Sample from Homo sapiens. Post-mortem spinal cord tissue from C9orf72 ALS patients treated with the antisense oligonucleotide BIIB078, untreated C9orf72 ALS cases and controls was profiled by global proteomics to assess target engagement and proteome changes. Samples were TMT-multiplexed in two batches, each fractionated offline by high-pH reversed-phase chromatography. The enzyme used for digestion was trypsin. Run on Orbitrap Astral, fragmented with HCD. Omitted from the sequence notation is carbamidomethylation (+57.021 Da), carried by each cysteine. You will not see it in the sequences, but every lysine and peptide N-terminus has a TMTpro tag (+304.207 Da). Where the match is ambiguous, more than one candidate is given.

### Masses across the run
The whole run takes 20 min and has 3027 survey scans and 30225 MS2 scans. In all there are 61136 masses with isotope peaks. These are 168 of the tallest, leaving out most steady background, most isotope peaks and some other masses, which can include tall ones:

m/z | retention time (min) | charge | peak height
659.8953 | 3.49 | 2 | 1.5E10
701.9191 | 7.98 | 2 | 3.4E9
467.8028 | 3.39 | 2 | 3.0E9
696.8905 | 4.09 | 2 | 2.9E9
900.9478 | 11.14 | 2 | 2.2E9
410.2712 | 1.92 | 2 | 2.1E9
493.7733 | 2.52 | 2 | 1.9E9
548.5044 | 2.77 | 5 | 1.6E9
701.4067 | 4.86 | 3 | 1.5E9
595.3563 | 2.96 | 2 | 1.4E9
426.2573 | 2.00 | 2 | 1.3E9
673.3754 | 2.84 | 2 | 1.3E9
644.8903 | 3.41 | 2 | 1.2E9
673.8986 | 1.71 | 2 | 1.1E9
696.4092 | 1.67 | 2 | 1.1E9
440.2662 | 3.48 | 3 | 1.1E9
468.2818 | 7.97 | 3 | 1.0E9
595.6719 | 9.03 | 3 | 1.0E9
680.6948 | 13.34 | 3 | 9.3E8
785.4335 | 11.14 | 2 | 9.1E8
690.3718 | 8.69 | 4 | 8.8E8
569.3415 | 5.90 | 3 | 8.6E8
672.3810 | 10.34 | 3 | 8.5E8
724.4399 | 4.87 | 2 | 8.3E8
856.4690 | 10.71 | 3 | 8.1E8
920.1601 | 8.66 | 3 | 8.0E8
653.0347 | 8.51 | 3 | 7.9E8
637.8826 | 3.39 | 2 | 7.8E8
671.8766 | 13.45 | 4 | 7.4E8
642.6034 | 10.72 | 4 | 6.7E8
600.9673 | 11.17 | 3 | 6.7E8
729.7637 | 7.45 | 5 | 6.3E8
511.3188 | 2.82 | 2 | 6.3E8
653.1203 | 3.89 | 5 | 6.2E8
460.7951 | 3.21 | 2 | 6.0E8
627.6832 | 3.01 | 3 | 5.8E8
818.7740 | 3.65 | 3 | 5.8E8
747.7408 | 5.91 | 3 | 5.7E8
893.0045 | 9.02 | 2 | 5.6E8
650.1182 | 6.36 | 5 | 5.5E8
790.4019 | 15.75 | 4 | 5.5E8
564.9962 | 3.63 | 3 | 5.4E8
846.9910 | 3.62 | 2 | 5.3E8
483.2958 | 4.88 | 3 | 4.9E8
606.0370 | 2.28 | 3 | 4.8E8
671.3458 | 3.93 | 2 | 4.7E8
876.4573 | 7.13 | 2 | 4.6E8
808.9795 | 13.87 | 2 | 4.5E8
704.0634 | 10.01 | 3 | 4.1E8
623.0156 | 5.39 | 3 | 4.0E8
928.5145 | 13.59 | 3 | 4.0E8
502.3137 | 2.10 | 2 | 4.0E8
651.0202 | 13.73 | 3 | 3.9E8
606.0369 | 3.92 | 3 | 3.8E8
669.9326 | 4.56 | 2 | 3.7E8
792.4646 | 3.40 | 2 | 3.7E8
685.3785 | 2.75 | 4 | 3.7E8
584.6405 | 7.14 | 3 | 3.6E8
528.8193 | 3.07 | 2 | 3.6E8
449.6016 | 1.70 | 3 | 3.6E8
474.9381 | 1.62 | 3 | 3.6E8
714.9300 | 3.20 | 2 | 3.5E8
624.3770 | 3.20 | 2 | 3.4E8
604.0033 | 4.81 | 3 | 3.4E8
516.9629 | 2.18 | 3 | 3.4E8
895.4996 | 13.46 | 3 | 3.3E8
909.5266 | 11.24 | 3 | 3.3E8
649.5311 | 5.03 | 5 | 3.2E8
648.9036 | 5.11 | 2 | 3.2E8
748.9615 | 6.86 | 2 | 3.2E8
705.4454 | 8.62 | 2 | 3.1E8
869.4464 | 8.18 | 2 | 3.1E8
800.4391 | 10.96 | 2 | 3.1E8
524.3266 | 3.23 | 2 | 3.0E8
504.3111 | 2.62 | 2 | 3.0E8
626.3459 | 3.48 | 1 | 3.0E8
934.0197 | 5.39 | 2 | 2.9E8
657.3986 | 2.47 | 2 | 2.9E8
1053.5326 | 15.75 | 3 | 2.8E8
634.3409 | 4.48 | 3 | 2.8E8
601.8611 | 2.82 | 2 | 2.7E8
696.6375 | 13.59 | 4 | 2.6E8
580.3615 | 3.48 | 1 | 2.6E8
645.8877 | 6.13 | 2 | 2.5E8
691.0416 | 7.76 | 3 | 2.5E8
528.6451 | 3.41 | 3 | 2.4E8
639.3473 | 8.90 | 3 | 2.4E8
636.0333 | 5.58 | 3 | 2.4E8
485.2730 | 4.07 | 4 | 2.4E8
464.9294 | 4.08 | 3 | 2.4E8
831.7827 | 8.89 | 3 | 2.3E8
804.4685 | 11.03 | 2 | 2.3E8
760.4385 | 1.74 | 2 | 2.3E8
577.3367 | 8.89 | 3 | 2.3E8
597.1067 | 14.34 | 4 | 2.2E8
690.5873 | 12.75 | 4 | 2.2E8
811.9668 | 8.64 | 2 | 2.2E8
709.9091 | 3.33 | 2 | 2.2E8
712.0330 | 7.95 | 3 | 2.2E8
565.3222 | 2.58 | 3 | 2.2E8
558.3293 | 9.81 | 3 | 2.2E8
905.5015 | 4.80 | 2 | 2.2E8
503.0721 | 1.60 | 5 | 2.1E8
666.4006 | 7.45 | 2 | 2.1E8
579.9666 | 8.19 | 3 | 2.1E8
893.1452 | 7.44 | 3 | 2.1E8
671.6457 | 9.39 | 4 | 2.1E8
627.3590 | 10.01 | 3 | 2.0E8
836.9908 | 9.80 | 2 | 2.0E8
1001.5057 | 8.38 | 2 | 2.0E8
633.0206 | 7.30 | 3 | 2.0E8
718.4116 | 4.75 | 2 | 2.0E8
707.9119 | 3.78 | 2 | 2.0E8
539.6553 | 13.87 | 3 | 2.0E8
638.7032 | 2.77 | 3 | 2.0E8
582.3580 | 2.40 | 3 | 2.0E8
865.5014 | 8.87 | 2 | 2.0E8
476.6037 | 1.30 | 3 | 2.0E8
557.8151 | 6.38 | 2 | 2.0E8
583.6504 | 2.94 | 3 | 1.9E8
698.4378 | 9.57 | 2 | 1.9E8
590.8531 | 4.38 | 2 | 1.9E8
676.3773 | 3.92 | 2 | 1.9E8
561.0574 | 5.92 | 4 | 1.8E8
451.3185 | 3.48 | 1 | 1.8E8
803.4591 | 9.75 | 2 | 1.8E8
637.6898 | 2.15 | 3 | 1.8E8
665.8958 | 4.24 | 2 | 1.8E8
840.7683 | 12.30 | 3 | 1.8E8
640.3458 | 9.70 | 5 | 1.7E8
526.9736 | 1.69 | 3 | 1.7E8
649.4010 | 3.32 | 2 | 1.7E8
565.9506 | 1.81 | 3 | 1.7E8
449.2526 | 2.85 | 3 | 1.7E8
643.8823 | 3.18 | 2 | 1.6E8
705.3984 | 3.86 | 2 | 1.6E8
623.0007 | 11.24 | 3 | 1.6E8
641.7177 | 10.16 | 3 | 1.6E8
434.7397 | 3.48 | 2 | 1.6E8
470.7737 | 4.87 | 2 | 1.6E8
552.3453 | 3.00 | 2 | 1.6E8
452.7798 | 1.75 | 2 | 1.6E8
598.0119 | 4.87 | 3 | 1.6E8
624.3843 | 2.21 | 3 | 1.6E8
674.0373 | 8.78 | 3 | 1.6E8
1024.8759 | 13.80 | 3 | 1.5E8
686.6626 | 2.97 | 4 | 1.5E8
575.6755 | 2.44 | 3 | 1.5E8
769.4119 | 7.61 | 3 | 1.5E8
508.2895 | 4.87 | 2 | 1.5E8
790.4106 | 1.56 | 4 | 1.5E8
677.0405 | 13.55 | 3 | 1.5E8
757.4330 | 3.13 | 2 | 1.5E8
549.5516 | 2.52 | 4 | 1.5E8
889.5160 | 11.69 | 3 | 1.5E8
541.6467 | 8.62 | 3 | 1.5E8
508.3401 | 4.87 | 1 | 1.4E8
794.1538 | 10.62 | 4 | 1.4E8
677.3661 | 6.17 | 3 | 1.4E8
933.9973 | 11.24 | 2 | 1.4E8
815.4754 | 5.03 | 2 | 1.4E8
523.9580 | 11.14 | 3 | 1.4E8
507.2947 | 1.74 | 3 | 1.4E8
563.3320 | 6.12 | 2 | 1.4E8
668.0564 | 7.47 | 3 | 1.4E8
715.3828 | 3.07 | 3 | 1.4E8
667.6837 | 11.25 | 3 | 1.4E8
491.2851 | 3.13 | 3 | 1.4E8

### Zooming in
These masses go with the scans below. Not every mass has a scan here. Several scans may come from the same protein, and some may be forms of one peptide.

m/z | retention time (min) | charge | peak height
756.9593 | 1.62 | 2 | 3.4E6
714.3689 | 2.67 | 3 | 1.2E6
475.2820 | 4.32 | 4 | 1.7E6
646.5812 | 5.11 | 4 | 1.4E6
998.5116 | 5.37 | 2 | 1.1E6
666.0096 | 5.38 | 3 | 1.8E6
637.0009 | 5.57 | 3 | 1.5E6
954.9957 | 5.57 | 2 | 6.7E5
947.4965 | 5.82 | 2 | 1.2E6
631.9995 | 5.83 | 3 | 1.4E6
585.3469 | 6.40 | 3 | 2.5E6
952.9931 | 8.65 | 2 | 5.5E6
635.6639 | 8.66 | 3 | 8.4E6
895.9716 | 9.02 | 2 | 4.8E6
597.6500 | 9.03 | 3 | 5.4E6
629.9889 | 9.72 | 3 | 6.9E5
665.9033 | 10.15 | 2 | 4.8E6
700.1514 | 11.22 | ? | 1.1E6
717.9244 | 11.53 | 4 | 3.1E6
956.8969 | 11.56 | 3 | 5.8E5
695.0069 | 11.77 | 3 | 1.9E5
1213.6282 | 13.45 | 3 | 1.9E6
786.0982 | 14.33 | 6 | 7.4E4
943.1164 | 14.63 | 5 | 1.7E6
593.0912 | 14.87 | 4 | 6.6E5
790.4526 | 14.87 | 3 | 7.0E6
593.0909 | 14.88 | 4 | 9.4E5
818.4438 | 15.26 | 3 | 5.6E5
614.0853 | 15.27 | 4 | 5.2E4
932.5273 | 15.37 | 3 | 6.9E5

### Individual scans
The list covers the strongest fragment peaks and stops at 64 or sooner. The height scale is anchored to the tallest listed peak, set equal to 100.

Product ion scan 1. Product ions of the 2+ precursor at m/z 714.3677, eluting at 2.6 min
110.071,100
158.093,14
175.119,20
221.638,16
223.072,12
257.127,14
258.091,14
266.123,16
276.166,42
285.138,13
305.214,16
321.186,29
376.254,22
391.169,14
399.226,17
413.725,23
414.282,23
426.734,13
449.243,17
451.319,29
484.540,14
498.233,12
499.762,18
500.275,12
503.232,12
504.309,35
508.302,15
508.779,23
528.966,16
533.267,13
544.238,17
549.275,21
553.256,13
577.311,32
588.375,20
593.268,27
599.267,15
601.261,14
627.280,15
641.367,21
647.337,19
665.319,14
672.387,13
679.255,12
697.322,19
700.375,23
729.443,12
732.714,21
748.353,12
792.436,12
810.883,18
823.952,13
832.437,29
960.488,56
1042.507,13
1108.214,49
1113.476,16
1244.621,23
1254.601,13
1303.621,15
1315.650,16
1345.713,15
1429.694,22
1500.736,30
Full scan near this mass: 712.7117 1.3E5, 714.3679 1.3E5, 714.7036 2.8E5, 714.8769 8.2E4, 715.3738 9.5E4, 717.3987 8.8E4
Peak annotations: no assignments
Sequences that fit: no peptide assigned

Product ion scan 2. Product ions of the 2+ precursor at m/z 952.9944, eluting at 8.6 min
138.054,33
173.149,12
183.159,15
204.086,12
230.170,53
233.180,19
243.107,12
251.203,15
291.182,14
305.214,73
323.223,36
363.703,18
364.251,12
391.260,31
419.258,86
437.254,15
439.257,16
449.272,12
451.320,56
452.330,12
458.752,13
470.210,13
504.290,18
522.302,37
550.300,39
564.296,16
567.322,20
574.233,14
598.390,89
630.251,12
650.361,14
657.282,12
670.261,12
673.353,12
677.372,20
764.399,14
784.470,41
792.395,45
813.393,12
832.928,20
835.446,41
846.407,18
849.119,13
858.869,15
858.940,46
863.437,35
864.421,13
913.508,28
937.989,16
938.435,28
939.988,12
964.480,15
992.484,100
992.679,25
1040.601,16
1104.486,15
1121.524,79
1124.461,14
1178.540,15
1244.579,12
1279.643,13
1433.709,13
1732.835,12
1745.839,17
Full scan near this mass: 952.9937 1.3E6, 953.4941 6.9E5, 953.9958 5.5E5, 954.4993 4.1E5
Peak annotations: 451.320 = y1, 598.390 = y2, 784.470 = y3, 913.508 = y4, 419.258 = b1, 550.300 = b2, 792.395 = b4, 863.437 = b5, 992.484 = b6, 1121.524 = b7, 846.407 = b5-NH3, 1104.486 = b7-NH3, 391.260 = a1, 522.302 = a2, 650.361 = a3, 835.446 = a5, 964.480 = a6, 243.107 = internal QN, 305.214 = intact tag
Sequences that fit:
- NMQNAEEWFK	0.99
From: Neurofilament light polypeptide (NEFL, P07196)

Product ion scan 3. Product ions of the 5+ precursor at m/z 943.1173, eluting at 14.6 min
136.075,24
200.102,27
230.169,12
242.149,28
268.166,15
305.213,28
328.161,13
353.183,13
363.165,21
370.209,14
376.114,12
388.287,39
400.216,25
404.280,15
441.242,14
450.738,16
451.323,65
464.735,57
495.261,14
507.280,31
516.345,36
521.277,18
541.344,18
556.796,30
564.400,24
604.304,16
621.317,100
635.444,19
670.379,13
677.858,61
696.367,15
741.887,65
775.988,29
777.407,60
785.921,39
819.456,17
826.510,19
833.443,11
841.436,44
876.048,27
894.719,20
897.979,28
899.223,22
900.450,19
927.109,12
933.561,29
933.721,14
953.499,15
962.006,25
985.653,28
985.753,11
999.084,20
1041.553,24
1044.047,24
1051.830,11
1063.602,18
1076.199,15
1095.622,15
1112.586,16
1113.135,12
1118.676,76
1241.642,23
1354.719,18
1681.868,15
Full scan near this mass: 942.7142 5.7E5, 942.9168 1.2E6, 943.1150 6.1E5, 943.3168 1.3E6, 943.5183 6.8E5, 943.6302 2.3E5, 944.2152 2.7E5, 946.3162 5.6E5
Peak annotations: 451.323 = y1, 564.400 = y2, 635.444 = y3, 1118.676 = y8, 775.988 = y9^2, 826.510 = y10^2, 876.048 = y11^2, 933.561 = y12^2, 999.084 = y13^2, 1063.602 = y14^2, 1113.135 = y15^2, 404.280 = b1, 541.344 = b2, 670.379 = b3, 400.216 = b4^2, 464.735 = b5^2, 1041.553 = b6, 521.277 = b6^2, 1112.586 = b7, 556.796 = b7^2, 1241.642 = b8, 621.317 = b8^2, 1354.719 = b9, 677.858 = b9^2, 741.887 = b10^2, 777.407 = b11^2, 1681.868 = b12, 841.436 = b12^2, 897.979 = b13^2, 962.006 = b14^2, 953.499 = b14-NH3^2, 200.102 = internal QA, 242.149 = internal LQ, 328.161 = internal QAQ, 363.165 = internal QYA, 370.209 = internal QIQ, 376.114 = internal EMD, 441.242 = internal LQAQ, 136.075 = imm(Y), 305.213 = intact tag
Sequences that fit:
- VHEEEIAELQAQIQYAQISVEMDVTKPDLSAALK as its M+2 isotope	0.99
From: Neurofilament light polypeptide (NEFL, P07196)

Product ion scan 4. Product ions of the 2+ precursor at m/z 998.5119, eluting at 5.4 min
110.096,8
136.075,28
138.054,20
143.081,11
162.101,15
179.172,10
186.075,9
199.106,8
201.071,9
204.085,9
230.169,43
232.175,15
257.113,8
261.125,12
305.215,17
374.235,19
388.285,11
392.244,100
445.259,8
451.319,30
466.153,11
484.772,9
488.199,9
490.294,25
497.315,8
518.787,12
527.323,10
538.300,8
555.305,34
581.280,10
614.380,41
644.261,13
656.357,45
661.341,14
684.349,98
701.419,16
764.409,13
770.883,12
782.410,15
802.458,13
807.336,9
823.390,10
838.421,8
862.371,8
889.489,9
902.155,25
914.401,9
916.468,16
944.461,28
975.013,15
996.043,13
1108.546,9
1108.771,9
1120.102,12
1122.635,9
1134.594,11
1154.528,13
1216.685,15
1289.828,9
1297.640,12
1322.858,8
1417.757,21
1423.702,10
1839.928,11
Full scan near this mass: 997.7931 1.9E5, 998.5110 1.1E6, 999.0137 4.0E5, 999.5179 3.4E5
Peak annotations: 451.319 = y1, 614.380 = y2, 701.419 = y3, 802.458 = y4, 889.489 = y5, 392.244 = b1, 555.305 = b2, 684.349 = b3, 944.461 = b5, 1423.702 = y9-H2O, 656.357 = a3, 916.468 = a5, 136.075 = imm(Y), 305.215 = intact tag
Sequences that fit:
- SYEPYYSTSYK	0.99
From: Neurofilament light polypeptide (NEFL, P07196)

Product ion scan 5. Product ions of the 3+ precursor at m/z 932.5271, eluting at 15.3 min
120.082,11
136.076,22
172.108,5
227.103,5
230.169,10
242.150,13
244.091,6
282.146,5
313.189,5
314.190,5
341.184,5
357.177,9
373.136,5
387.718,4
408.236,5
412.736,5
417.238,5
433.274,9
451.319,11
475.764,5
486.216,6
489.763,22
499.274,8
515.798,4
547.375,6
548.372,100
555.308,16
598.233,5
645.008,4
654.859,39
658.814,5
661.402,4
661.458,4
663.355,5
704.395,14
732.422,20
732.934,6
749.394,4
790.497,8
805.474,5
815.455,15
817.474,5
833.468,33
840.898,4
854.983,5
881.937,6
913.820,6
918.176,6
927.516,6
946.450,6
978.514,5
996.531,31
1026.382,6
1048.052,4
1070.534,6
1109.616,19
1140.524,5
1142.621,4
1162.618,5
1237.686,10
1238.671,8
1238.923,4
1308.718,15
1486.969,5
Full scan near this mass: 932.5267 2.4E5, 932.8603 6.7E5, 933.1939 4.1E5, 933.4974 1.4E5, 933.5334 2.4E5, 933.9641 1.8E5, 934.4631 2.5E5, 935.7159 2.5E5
Peak annotations: 451.319 = y1, 548.372 = y2, 661.458 = y3, 790.497 = y4, 1162.618 = y7, 433.274 = b1, 732.422 = b4, 833.468 = b5, 996.531 = b6, 1109.616 = b7, 1237.686 = b8, 1308.718 = b9, 815.455 = b5-H2O, 978.514 = b6-H2O, 805.474 = a5, 242.150 = internal LQ, 244.091 = internal EN, 313.189 = internal LQA, 357.177 = internal LEN, 373.136 = internal ENE, 486.216 = internal LENE, 136.076 = imm(Y)
Sequences that fit:
- QGLETYLQAVILENEELPK	0.99
From: Sorting nexin-24 (SNX24, Q9Y343)

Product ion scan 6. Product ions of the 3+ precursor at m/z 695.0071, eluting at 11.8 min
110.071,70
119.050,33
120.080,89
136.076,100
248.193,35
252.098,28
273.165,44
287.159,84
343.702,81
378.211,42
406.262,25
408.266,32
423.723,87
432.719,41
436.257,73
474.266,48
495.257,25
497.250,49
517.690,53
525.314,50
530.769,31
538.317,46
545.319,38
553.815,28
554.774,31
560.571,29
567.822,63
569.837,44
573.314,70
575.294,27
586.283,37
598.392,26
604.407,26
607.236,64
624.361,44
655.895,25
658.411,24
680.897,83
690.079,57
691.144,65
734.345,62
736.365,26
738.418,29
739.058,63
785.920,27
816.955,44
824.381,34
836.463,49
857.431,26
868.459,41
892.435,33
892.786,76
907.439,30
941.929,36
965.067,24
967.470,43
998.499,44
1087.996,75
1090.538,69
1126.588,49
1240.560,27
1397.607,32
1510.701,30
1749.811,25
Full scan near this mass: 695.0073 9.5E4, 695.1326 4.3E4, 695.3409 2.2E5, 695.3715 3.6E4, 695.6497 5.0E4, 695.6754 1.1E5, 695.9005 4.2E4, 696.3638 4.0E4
Peak annotations: 474.266 = y4, 734.345 = y6, 1090.538 = y9, 1397.607 = y11, 1510.701 = y12, 824.381 = y13^2, 436.257 = b1, 573.314 = b2, 287.159 = b2^2, 343.702 = b3^2, 423.723 = b4^2, 497.250 = b5^2, 586.283 = y5-NH3, 408.266 = a1, 545.319 = a2, 658.411 = a3, 110.071 = imm(H), 120.080 = imm(F)
Sequences that fit:
- MHLCFENLMEGIER	0.99
From: Exportin-7 (XPO7, Q9UIA9)

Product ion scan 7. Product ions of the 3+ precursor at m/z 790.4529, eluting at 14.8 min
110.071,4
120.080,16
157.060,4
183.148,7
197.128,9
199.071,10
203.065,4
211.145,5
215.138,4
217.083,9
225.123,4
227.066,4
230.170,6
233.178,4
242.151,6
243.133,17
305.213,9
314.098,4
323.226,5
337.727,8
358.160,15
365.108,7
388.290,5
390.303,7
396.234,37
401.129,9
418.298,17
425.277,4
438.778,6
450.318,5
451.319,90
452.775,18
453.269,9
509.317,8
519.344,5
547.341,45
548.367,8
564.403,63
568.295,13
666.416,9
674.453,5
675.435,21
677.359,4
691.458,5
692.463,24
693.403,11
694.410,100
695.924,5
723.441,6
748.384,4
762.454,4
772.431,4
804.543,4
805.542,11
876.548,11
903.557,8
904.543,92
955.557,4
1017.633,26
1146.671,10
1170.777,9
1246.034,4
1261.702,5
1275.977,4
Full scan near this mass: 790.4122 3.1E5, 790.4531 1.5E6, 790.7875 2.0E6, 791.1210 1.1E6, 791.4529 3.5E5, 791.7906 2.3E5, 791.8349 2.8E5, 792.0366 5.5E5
Peak annotations: 451.319 = y1, 564.403 = y2, 692.463 = y3, 805.542 = y4, 418.298 = b1, 547.341 = b2, 694.410 = b3, 904.543 = b5, 1017.633 = b6, 1146.671 = b7, 1261.702 = b8, 674.453 = y3-H2O, 675.435 = y3-NH3, 390.303 = a1, 519.344 = a2, 666.416 = a3, 876.548 = a5, 183.148 = internal PI-CO, 199.071 = internal SE-H2O, 203.065 = internal DS, 211.145 = internal PI, 215.138 = internal LE-CO, 217.083 = internal SE, 225.123 = internal LE-H2O, 242.151 = internal LQ, 243.133 = internal LE, 358.160 = internal LED, 453.269 = internal PILE, 568.295 = internal PILED, 120.080 = imm(F), 305.213 = intact tag
Sequences that fit:
- IEFPILEDSSELQLK	0.99
From: CD109 antigen (CD109, Q6YHK3)

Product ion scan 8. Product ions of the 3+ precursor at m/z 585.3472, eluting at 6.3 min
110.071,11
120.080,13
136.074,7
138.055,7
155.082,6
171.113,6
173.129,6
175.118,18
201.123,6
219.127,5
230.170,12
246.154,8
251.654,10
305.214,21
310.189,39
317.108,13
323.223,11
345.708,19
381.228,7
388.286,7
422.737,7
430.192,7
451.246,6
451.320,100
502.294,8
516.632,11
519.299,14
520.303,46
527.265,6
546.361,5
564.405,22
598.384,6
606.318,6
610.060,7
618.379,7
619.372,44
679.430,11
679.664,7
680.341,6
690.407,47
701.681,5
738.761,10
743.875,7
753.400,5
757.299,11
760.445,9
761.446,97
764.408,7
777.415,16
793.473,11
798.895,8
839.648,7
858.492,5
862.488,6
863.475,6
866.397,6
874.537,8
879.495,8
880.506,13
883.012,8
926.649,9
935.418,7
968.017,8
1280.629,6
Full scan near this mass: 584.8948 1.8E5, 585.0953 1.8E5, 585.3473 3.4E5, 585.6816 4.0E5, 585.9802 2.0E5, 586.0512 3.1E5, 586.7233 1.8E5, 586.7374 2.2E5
Peak annotations: 451.320 = y1, 564.405 = y2, 679.430 = y3, 793.473 = y4, 880.506 = y5, 520.303 = b2, 619.372 = b3, 690.407 = b4, 761.446 = b5, 874.537 = b6, 862.488 = y5-H2O, 863.475 = y5-NH3, 502.294 = b2-H2O, 171.113 = internal VA, 173.129 = internal IS-CO, 201.123 = internal IS, 317.108 = internal SND, 430.192 = internal ISND, 305.214 = intact tag
Sequences that fit:
- SQVAAISNDLK	0.99
From: Neurofilament light polypeptide (NEFL, P07196)

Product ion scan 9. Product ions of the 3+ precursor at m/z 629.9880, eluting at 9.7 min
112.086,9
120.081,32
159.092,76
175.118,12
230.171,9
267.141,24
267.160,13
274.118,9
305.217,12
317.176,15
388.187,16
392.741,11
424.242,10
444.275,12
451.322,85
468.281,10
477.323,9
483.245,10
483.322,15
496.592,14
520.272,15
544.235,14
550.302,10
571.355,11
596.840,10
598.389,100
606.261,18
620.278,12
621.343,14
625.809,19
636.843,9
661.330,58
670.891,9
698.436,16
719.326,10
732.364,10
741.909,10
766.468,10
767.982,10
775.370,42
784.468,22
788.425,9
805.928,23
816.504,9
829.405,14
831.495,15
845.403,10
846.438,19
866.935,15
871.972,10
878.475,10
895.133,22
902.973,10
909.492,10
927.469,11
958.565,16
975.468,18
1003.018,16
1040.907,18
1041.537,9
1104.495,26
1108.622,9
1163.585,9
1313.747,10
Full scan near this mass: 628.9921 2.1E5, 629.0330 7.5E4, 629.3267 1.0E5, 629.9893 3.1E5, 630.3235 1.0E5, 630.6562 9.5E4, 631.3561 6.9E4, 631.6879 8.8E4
Compared with scan 2, this peptide measures about 17.03 Da lighter. Shared peaks include that scan's b2, y1, y2 and y3. Moved by the same mass: scan 2's b4 to 775.370, b6 to 975.468, b7 to 1104.495.
Peak annotations: 451.322 = y1, 598.389 = y2, 784.468 = y3, 392.741 = y3^2, 550.302 = b2, 661.330 = b3, 775.370 = b4, 975.468 = b6, 1104.495 = b7, 120.081 = imm(F), 159.092 = imm(W), 305.217 = intact tag
Sequences that fit:
- NMQ(-17.03)NAEEWFK	0.55
- N(-17.03)MQNAEEWFK	0.15
- something unlisted	0.30
The peaks do not settle the modification site.
From: Neurofilament light polypeptide (NEFL, P07196), if the peptide is right

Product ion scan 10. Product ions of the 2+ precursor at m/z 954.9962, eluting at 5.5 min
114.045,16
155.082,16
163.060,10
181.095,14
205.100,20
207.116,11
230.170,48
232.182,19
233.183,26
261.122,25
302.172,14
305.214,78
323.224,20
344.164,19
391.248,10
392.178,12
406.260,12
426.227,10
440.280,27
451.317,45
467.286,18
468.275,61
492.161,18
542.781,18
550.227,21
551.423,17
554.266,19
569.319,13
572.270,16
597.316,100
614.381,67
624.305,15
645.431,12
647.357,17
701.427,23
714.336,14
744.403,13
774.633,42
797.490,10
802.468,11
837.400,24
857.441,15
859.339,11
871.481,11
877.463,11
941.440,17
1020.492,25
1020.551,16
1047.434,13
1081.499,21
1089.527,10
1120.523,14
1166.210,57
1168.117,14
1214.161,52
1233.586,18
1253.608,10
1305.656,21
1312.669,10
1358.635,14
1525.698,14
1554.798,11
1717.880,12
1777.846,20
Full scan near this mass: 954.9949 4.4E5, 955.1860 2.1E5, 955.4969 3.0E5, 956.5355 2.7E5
Compared with scan 4, this peptide measures about 87.03 Da lighter. Recurring here: that scan's y1, y2, y3 and y4. Moved by the same mass: that scan's b2 to 468.275 (b1 here), b3 to 597.316 (b2 here), b5 to 857.441 (b4 here).
Peak annotations: 451.317 = y1, 614.381 = y2, 701.427 = y3, 802.468 = y4, 1312.669 = y8, 468.275 = b1, 597.316 = b2, 857.441 = b4, 1020.492 = b5, 871.481 = y5-H2O, 1089.527 = b6-H2O, 440.280 = a1, 569.319 = a2, 305.214 = intact tag
Sequences that fit:
- YEPYYSTSYK	0.99
From: Neurofilament light polypeptide (NEFL, P07196)

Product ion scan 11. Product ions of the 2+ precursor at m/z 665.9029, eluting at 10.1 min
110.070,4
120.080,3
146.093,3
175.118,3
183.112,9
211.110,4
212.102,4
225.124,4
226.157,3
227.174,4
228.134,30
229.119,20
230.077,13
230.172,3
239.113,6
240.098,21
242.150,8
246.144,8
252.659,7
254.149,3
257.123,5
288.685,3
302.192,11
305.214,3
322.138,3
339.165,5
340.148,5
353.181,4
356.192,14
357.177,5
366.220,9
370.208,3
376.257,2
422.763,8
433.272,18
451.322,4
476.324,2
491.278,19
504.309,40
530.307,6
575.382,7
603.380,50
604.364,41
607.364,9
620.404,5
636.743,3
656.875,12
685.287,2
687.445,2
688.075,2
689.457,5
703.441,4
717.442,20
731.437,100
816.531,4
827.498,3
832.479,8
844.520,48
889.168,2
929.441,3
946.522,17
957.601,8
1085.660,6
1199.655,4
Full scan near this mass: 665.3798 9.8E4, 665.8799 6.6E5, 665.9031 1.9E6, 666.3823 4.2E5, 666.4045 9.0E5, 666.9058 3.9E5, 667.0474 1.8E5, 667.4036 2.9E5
Peak annotations: 246.144 = y2, 827.498 = y7, 433.272 = b1, 504.309 = b2, 603.380 = b3, 731.437 = b4, 844.520 = b5, 957.601 = b6, 1085.660 = b7, 228.134 = y2-H2O, 229.119 = y2-NH3, 356.192 = y3-H2O, 357.177 = y3-NH3, 575.382 = a3, 703.441 = a4, 227.174 = internal IL, 242.150 = internal QI, 257.123 = internal QQ, 370.208 = internal LQQ, 305.214 = intact tag
Sequences that fit:
- QAVQILQQV	0.99
From: Endophilin-A1 (SH3GL2, Q99962)

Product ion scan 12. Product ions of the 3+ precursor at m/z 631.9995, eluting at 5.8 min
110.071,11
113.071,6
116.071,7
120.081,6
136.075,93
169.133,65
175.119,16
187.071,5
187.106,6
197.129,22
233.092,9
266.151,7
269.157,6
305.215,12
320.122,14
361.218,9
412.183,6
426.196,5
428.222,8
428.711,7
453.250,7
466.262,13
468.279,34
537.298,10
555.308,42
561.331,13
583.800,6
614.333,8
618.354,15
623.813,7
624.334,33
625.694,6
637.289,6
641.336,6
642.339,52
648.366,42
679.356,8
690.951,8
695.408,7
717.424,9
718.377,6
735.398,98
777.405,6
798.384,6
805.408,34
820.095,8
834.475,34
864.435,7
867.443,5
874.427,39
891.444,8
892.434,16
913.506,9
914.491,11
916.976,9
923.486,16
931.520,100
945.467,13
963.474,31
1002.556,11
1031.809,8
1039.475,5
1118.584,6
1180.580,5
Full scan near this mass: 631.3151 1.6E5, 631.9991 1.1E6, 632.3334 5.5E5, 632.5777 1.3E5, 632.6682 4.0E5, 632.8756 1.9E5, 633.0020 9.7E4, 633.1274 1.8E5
Peak annotations: 175.119 = y1, 361.218 = y3, 561.331 = y5, 648.366 = y6, 735.398 = y7, 834.475 = y8, 931.520 = y9, 466.262 = y9^2, 1002.556 = y10, 468.279 = b1, 555.308 = b2, 642.339 = b3, 805.408 = b4, 892.434 = b5, 963.474 = b6, 718.377 = y7-NH3, 913.506 = y9-H2O, 914.491 = y9-NH3, 537.298 = b2-H2O, 624.334 = b3-H2O, 874.427 = b5-H2O, 945.467 = b6-H2O, 777.405 = a4, 864.435 = a5, 169.133 = internal PV-CO, 187.106 = internal VS, 197.129 = internal PV, 136.075 = imm(Y), 305.215 = intact tag
Sequences that fit:
- YSSYSAPVSSSLSVR	0.99
From: Neurofilament light polypeptide (NEFL, P07196)

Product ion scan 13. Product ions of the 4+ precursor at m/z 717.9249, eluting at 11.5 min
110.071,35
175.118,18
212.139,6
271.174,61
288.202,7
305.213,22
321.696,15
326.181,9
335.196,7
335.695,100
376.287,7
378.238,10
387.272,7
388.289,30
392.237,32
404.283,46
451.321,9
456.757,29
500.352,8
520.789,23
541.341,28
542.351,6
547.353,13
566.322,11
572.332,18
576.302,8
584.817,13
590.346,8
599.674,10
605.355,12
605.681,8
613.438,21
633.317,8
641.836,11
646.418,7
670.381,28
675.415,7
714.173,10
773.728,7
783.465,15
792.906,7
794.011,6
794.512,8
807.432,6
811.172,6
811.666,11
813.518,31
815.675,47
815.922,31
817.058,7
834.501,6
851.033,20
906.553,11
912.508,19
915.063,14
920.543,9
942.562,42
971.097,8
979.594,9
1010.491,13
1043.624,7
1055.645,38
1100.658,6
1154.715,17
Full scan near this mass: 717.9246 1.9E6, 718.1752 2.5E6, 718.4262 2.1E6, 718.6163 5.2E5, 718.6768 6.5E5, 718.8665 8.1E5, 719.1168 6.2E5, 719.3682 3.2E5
Peak annotations: 175.118 = y1, 288.202 = y2, 387.272 = y3, 500.352 = y4, 613.438 = y5, 813.518 = y7, 942.562 = y8, 1055.645 = y9, 1154.715 = y10, 794.011 = y11^2, 851.033 = y12^2, 915.063 = y13^2, 1043.624 = y15^2, 404.283 = b1, 541.341 = b2, 271.174 = b2^2, 670.381 = b3, 335.695 = b3^2, 783.465 = b4, 392.237 = b4^2, 912.508 = b5, 456.757 = b5^2, 520.789 = b6^2, 584.817 = b7^2, 641.836 = b8^2, 572.332 = b9^3, 605.355 = b10^3, 906.553 = y13-NH3^2, 576.302 = b7-NH3^2, 633.317 = b8-NH3^2, 376.287 = a1, 547.353 = internal NK, 646.418 = internal NKV, 110.071 = imm(H), 305.213 = intact tag, 794.512 = y11^2 M+1
Sequences that fit:
- VHELEQQNKVLEAELLVLR	0.99
From: Neurofilament light polypeptide (NEFL, P07196)

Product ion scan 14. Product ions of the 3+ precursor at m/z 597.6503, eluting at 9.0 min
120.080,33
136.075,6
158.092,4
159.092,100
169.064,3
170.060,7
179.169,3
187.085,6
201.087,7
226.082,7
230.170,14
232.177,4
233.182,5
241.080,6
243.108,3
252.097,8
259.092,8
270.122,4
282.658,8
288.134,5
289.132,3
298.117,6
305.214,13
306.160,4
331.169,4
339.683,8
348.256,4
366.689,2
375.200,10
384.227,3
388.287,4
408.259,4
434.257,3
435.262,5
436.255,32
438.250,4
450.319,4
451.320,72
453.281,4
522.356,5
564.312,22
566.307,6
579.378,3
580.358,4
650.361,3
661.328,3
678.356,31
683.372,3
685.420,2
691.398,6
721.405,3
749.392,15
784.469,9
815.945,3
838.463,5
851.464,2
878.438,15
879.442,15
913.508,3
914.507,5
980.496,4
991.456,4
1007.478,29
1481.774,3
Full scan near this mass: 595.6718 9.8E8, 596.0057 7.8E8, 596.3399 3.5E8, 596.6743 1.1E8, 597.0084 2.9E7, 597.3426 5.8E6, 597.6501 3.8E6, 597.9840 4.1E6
Relative to scan 2, the neutral mass is about 114.05 Da lighter. Recurring here: scan 2's y1, y3 and y4. Shifted by that mass: scan 2's b2 to 436.255 (b1 here), b4 to 678.356 (b3 here), b5 to 749.392 (b4 here), b6 to 878.438 (b5 here), b7 to 1007.478 (b6 here).
Peak annotations: 451.320 = y1, 784.469 = y3, 913.508 = y4, 436.255 = b1, 564.312 = b2, 678.356 = b3, 749.392 = b4, 878.438 = b5, 1007.478 = b6, 384.227 = y3-NH3^2, 661.328 = b3-NH3, 408.259 = a1, 650.361 = a3, 201.087 = internal AE, 241.080 = internal EE-H2O, 243.108 = internal QN, 259.092 = internal EE, 120.080 = imm(F), 159.092 = imm(W), 305.214 = intact tag, 879.442 = b5 M+1
Sequences that fit:
- MQNAEEWFK	0.99
From: Neurofilament light polypeptide (NEFL, P07196)

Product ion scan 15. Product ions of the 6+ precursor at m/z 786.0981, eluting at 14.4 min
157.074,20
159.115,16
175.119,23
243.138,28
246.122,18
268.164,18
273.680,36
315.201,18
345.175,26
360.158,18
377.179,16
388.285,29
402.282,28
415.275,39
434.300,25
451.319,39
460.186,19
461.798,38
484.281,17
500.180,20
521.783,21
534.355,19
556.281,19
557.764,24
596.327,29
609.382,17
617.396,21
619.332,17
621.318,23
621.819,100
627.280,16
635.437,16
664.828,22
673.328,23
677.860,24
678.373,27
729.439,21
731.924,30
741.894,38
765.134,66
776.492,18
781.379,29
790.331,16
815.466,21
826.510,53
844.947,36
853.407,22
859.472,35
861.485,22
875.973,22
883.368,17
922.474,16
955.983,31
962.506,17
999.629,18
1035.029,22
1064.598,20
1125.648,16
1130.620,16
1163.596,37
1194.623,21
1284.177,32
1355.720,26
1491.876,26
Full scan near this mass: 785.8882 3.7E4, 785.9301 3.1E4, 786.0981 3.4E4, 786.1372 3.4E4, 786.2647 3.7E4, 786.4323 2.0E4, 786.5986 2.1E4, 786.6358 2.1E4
Peak annotations: 451.319 = y1, 635.437 = y3, 826.510 = y10^2, 621.318 = b8^2, 677.860 = b9^2, 741.894 = b10^2, 1035.029 = b15-NH3^2, 1284.177 = b20-NH3^2, 621.819 = b8^2 M+1
Sequences that fit:
- VHEEEIAELQAQIQYAQISVEMDVTKPDLSAALK as its M+2 isotope	0.55
- something unlisted	0.45
From: Neurofilament light polypeptide (NEFL, P07196), if the peptide is right

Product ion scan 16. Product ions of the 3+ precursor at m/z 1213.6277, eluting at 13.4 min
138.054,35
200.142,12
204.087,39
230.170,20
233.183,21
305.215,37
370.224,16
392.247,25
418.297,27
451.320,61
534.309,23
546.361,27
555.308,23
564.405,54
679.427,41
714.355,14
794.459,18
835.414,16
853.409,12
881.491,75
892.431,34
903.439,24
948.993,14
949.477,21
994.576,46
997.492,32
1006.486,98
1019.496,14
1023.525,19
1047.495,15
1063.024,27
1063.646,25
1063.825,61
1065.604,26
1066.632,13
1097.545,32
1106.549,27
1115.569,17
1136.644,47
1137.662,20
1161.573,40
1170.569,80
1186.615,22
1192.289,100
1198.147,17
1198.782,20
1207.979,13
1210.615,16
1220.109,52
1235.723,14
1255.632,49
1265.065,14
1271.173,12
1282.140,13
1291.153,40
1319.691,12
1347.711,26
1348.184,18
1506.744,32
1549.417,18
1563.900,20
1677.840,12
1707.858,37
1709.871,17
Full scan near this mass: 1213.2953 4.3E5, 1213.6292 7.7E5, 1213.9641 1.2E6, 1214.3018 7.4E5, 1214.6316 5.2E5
Compared with scan 8, this peptide measures about 1884.84 Da heavier. Recurring here: scan 8's y1, y2 and y3.
Peak annotations: 451.320 = y1, 564.405 = y2, 679.427 = y3, 794.459 = y4, 881.491 = y5, 994.576 = y6, 1065.604 = y7, 1136.644 = y8, 1235.723 = y9, 1563.900 = y12, 392.247 = b1, 555.308 = b2, 903.439 = b6, 1047.495 = b8, 1019.496 = a8, 1192.289 = prec-CH4SO^3, 305.215 = intact tag
Sequences that fit:
- SYSSSSGSLM(+15.99)PSLENLDLSQVAAISN(+0.98)DLK	0.80
- SYSSSSGSLMP(+15.99)SLENLDLSQVAAISN(+0.98)DLK	0.15
The peaks do not settle the modification site.
From: Neurofilament light polypeptide (NEFL, P07196)

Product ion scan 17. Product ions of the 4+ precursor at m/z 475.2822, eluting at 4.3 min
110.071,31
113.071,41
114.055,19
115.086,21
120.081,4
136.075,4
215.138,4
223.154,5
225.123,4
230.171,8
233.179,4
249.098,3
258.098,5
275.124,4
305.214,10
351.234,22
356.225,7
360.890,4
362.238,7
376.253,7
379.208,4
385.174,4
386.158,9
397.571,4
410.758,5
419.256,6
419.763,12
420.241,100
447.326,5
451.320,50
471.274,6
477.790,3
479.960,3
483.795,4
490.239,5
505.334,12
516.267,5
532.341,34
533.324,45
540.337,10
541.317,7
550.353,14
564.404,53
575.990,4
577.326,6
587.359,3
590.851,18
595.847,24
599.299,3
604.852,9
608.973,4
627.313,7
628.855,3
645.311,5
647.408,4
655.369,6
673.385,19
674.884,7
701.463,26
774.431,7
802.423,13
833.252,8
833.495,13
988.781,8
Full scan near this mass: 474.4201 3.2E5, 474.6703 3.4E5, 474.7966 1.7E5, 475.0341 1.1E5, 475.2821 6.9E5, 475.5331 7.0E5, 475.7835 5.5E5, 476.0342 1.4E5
Peak annotations: 451.320 = y1, 564.404 = y2, 701.463 = y3, 351.234 = y3^2, 419.763 = y4^2, 360.890 = y6^3, 420.241 = b1, 533.324 = b2, 674.884 = y8-NH3^2, 505.334 = a2, 275.124 = internal HH, 110.071 = imm(H), 305.214 = intact tag
Sequences that fit:
- DLREIQ(+0.98)HHLK	0.70
- DLREIQHHLK as its M+1 isotope	0.15
Either deamidation, or the instrument picked a heavier isotope.
From: Endophilin-A1 (SH3GL2, Q99962)

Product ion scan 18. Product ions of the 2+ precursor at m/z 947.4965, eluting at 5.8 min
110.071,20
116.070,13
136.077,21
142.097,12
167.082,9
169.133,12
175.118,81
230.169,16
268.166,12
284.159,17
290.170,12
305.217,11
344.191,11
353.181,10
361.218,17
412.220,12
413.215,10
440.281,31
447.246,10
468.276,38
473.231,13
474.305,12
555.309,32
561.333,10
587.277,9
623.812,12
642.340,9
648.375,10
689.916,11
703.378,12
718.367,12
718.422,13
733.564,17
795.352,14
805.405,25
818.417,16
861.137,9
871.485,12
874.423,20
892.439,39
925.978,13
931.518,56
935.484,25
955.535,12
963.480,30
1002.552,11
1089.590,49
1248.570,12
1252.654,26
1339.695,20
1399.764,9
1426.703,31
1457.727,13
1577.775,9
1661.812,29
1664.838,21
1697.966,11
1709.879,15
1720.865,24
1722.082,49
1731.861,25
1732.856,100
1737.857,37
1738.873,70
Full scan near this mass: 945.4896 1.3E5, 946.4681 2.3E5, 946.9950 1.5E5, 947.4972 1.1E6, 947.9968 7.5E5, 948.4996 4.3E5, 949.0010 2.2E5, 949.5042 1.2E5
The same neutral mass as scan 12, at another charge and at about the same time. Recurring here: that scan's b5, b6, y1, y3, y5, y6, y9 and y10.
Peak annotations: 175.118 = y1, 361.218 = y3, 474.305 = y4, 561.333 = y5, 648.375 = y6, 931.518 = y9, 1002.552 = y10, 1089.590 = y11, 1252.654 = y12, 1339.695 = y13, 1426.703 = y14, 468.276 = b1, 555.309 = b2, 642.340 = b3, 805.405 = b4, 892.439 = b5, 963.480 = b6, 344.191 = y3-NH3, 718.367 = y7-NH3, 874.423 = b5-H2O, 440.281 = a1, 935.484 = a6, 268.166 = internal APV, 284.159 = internal PVS, 136.077 = imm(Y), 305.217 = intact tag
Sequences that fit:
- YSSYSAPVSSSLSVR	0.99
From: Neurofilament light polypeptide (NEFL, P07196)

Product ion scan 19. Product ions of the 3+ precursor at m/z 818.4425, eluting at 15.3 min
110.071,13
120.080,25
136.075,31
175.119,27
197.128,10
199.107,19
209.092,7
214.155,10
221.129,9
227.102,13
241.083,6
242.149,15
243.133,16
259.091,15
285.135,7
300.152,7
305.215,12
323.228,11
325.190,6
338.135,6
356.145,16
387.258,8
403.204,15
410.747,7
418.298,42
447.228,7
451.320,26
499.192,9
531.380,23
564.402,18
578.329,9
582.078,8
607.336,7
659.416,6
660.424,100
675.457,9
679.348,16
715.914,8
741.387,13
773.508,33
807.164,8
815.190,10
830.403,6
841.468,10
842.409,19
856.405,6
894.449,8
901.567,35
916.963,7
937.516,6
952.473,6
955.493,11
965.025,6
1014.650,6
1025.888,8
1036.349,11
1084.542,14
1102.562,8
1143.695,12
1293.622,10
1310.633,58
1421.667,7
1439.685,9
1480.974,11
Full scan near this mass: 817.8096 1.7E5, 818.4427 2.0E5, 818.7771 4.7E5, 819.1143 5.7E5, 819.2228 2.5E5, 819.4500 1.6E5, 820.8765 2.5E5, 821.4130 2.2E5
Peak annotations: 175.119 = y1, 679.348 = y5, 842.409 = y6, 955.493 = y7, 1084.542 = y8, 1310.633 = y10, 1439.685 = y11, 418.298 = b1, 531.380 = b2, 660.424 = b3, 773.508 = b4, 901.567 = b5, 1014.650 = b6, 1143.695 = b7, 1293.622 = y10-NH3, 1421.667 = y11-H2O, 199.107 = internal EP-CO, 209.092 = internal EP-H2O, 214.155 = internal LQ-CO, 227.102 = internal EP, 241.083 = internal EE-H2O, 242.149 = internal LQ, 243.133 = internal LE, 259.091 = internal EE, 338.135 = internal EPE-H2O, 356.145 = internal EPE, 120.080 = imm(F), 136.075 = imm(Y), 305.215 = intact tag
Sequences that fit:
- LLELQLEPEELYQTFQR	0.99
From: Elongation factor 2 (EEF2, P13639)

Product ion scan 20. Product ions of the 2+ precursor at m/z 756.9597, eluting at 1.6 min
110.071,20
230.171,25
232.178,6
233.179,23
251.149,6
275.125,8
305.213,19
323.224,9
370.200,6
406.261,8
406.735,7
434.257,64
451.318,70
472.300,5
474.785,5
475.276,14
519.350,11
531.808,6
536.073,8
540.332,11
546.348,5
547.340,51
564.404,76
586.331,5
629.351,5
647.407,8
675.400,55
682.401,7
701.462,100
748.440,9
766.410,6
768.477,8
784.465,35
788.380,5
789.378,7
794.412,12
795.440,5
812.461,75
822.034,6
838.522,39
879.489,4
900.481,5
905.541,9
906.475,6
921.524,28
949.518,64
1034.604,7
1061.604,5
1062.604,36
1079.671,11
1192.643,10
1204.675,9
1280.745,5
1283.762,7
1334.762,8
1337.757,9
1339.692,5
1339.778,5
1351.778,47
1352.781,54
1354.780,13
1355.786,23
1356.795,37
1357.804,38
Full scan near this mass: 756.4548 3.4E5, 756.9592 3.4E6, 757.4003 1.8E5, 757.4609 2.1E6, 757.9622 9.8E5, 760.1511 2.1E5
Peak annotations: 451.318 = y1, 564.404 = y2, 701.462 = y3, 838.522 = y4, 1079.671 = y6, 540.332 = y6^2, 434.257 = b1, 547.340 = b2, 675.400 = b3, 812.461 = b4, 406.735 = b4^2, 949.518 = b5, 1062.604 = b6, 531.808 = b6^2, 475.276 = y5-NH3^2, 795.440 = b4-NH3, 406.261 = a1, 519.350 = a2, 647.407 = a3, 784.465 = a4, 921.524 = a5, 1034.604 = a6, 748.440 = prec-NH3^2, 251.149 = internal HL, 275.125 = internal HH, 110.071 = imm(H), 305.213 = intact tag
Sequences that fit:
- EIQHHLK	0.80
- ELQHHLK	0.20
These differ only by I and L, which have the same mass.
From: Endophilin-A1 (SH3GL2, Q99962) (or a close relative)

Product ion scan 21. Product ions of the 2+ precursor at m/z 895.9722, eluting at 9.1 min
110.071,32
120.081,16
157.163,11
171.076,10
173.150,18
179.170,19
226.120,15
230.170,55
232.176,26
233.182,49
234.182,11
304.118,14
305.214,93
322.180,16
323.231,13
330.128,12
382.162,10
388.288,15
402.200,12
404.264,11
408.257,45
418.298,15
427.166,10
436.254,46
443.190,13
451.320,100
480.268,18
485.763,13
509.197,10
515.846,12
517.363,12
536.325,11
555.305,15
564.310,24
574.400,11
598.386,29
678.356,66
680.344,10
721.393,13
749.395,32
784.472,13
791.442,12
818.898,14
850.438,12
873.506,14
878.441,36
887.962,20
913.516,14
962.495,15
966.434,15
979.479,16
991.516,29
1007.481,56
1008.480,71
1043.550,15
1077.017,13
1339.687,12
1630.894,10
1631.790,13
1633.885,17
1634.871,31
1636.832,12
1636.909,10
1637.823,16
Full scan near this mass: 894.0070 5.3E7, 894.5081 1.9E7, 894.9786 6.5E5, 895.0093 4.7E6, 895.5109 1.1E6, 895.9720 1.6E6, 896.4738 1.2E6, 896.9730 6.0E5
The same neutral mass as scan 14, at another charge and at about the same time. Recurring here: that scan's b2, b3, b4, b5, b6, y1, y3 and y4.
Peak annotations: 451.320 = y1, 598.386 = y2, 784.472 = y3, 913.516 = y4, 436.254 = b1, 564.310 = b2, 678.356 = b3, 749.395 = b4, 878.441 = b5, 1007.481 = b6, 408.257 = a1, 536.325 = a2, 850.438 = a5, 979.479 = a6, 330.128 = internal AEE, 443.190 = internal QNAE, 120.081 = imm(F), 305.214 = intact tag
Sequences that fit:
- MQNAEEWFK	0.99
From: Neurofilament light polypeptide (NEFL, P07196)

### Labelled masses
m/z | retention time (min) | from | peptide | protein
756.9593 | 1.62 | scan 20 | EIQHHLK (I or L uncertain) | SH3GL2 (or a close relative)
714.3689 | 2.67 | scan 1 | not assigned | -
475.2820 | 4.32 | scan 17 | DLREIQ(+0.98)HHLK (uncertain) | SH3GL2
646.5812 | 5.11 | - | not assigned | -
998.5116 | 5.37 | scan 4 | SYEPYYSTSYK | NEFL
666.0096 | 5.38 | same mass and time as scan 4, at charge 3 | SYEPYYSTSYK | NEFL
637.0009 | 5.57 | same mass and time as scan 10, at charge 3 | YEPYYSTSYK | NEFL
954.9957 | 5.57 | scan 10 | YEPYYSTSYK | NEFL
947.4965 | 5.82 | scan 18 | YSSYSAPVSSSLSVR | NEFL
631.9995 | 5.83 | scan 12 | YSSYSAPVSSSLSVR | NEFL
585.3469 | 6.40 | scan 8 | SQVAAISNDLK | NEFL
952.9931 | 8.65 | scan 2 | NMQNAEEWFK | NEFL
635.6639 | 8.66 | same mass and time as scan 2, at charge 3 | NMQNAEEWFK | NEFL
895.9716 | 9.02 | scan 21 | MQNAEEWFK | NEFL
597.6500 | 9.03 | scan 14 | MQNAEEWFK | NEFL
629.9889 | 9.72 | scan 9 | NMQ(-17.03)NAEEWFK (uncertain) | NEFL, if the peptide is right
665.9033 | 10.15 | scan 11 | QAVQILQQV | SH3GL2
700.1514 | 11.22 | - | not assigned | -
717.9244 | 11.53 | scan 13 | VHELEQQNKVLEAELLVLR | NEFL
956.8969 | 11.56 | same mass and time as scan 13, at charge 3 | VHELEQQNKVLEAELLVLR | NEFL
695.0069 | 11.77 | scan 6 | MHLCFENLMEGIER | XPO7
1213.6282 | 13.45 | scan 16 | SYSSSSGSLM(+15.99)PSLENLDLSQVAAISN(+0.98)DLK (site uncertain) | NEFL
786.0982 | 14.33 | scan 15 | VHEEEIAELQAQIQYAQISVEMDVTKPDLSAALK as its M+2 isotope (uncertain) | NEFL, if the peptide is right
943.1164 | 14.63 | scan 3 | VHEEEIAELQAQIQYAQISVEMDVTKPDLSAALK as its M+2 isotope | NEFL
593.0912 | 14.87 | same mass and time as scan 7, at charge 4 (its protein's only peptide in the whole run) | IEFPILEDSSELQLK | CD109 (rests on one peptide)
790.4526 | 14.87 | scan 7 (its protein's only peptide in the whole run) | IEFPILEDSSELQLK | CD109 (rests on one peptide)
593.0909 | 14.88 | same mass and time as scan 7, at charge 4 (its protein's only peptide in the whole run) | IEFPILEDSSELQLK | CD109 (rests on one peptide)
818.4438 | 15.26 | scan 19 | LLELQLEPEELYQTFQR | EEF2
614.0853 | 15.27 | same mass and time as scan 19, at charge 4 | LLELQLEPEELYQTFQR | EEF2
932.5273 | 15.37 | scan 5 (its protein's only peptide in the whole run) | QGLETYLQAVILENEELPK | SNX24 (rests on one peptide)

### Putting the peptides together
- Scans 2, 3, 4, 8, 10, 12, 13, 14, 16, 18 and 21: 9 peptides of Neurofilament light polypeptide (NEFL, P07196). These scans cover residues 5-15, 40-54, 56-84, 108-126, 226-259 and 272-281 of its 543 residues. Scans 9 and 15 may belong here too.
- Scans 11, 17 and 20: 3 peptides of Endophilin-A1 (SH3GL2, Q99962). These scans cover residues 150-159 and 228-236 of its 352 residues. 1 of the peptides could also come from a close relative.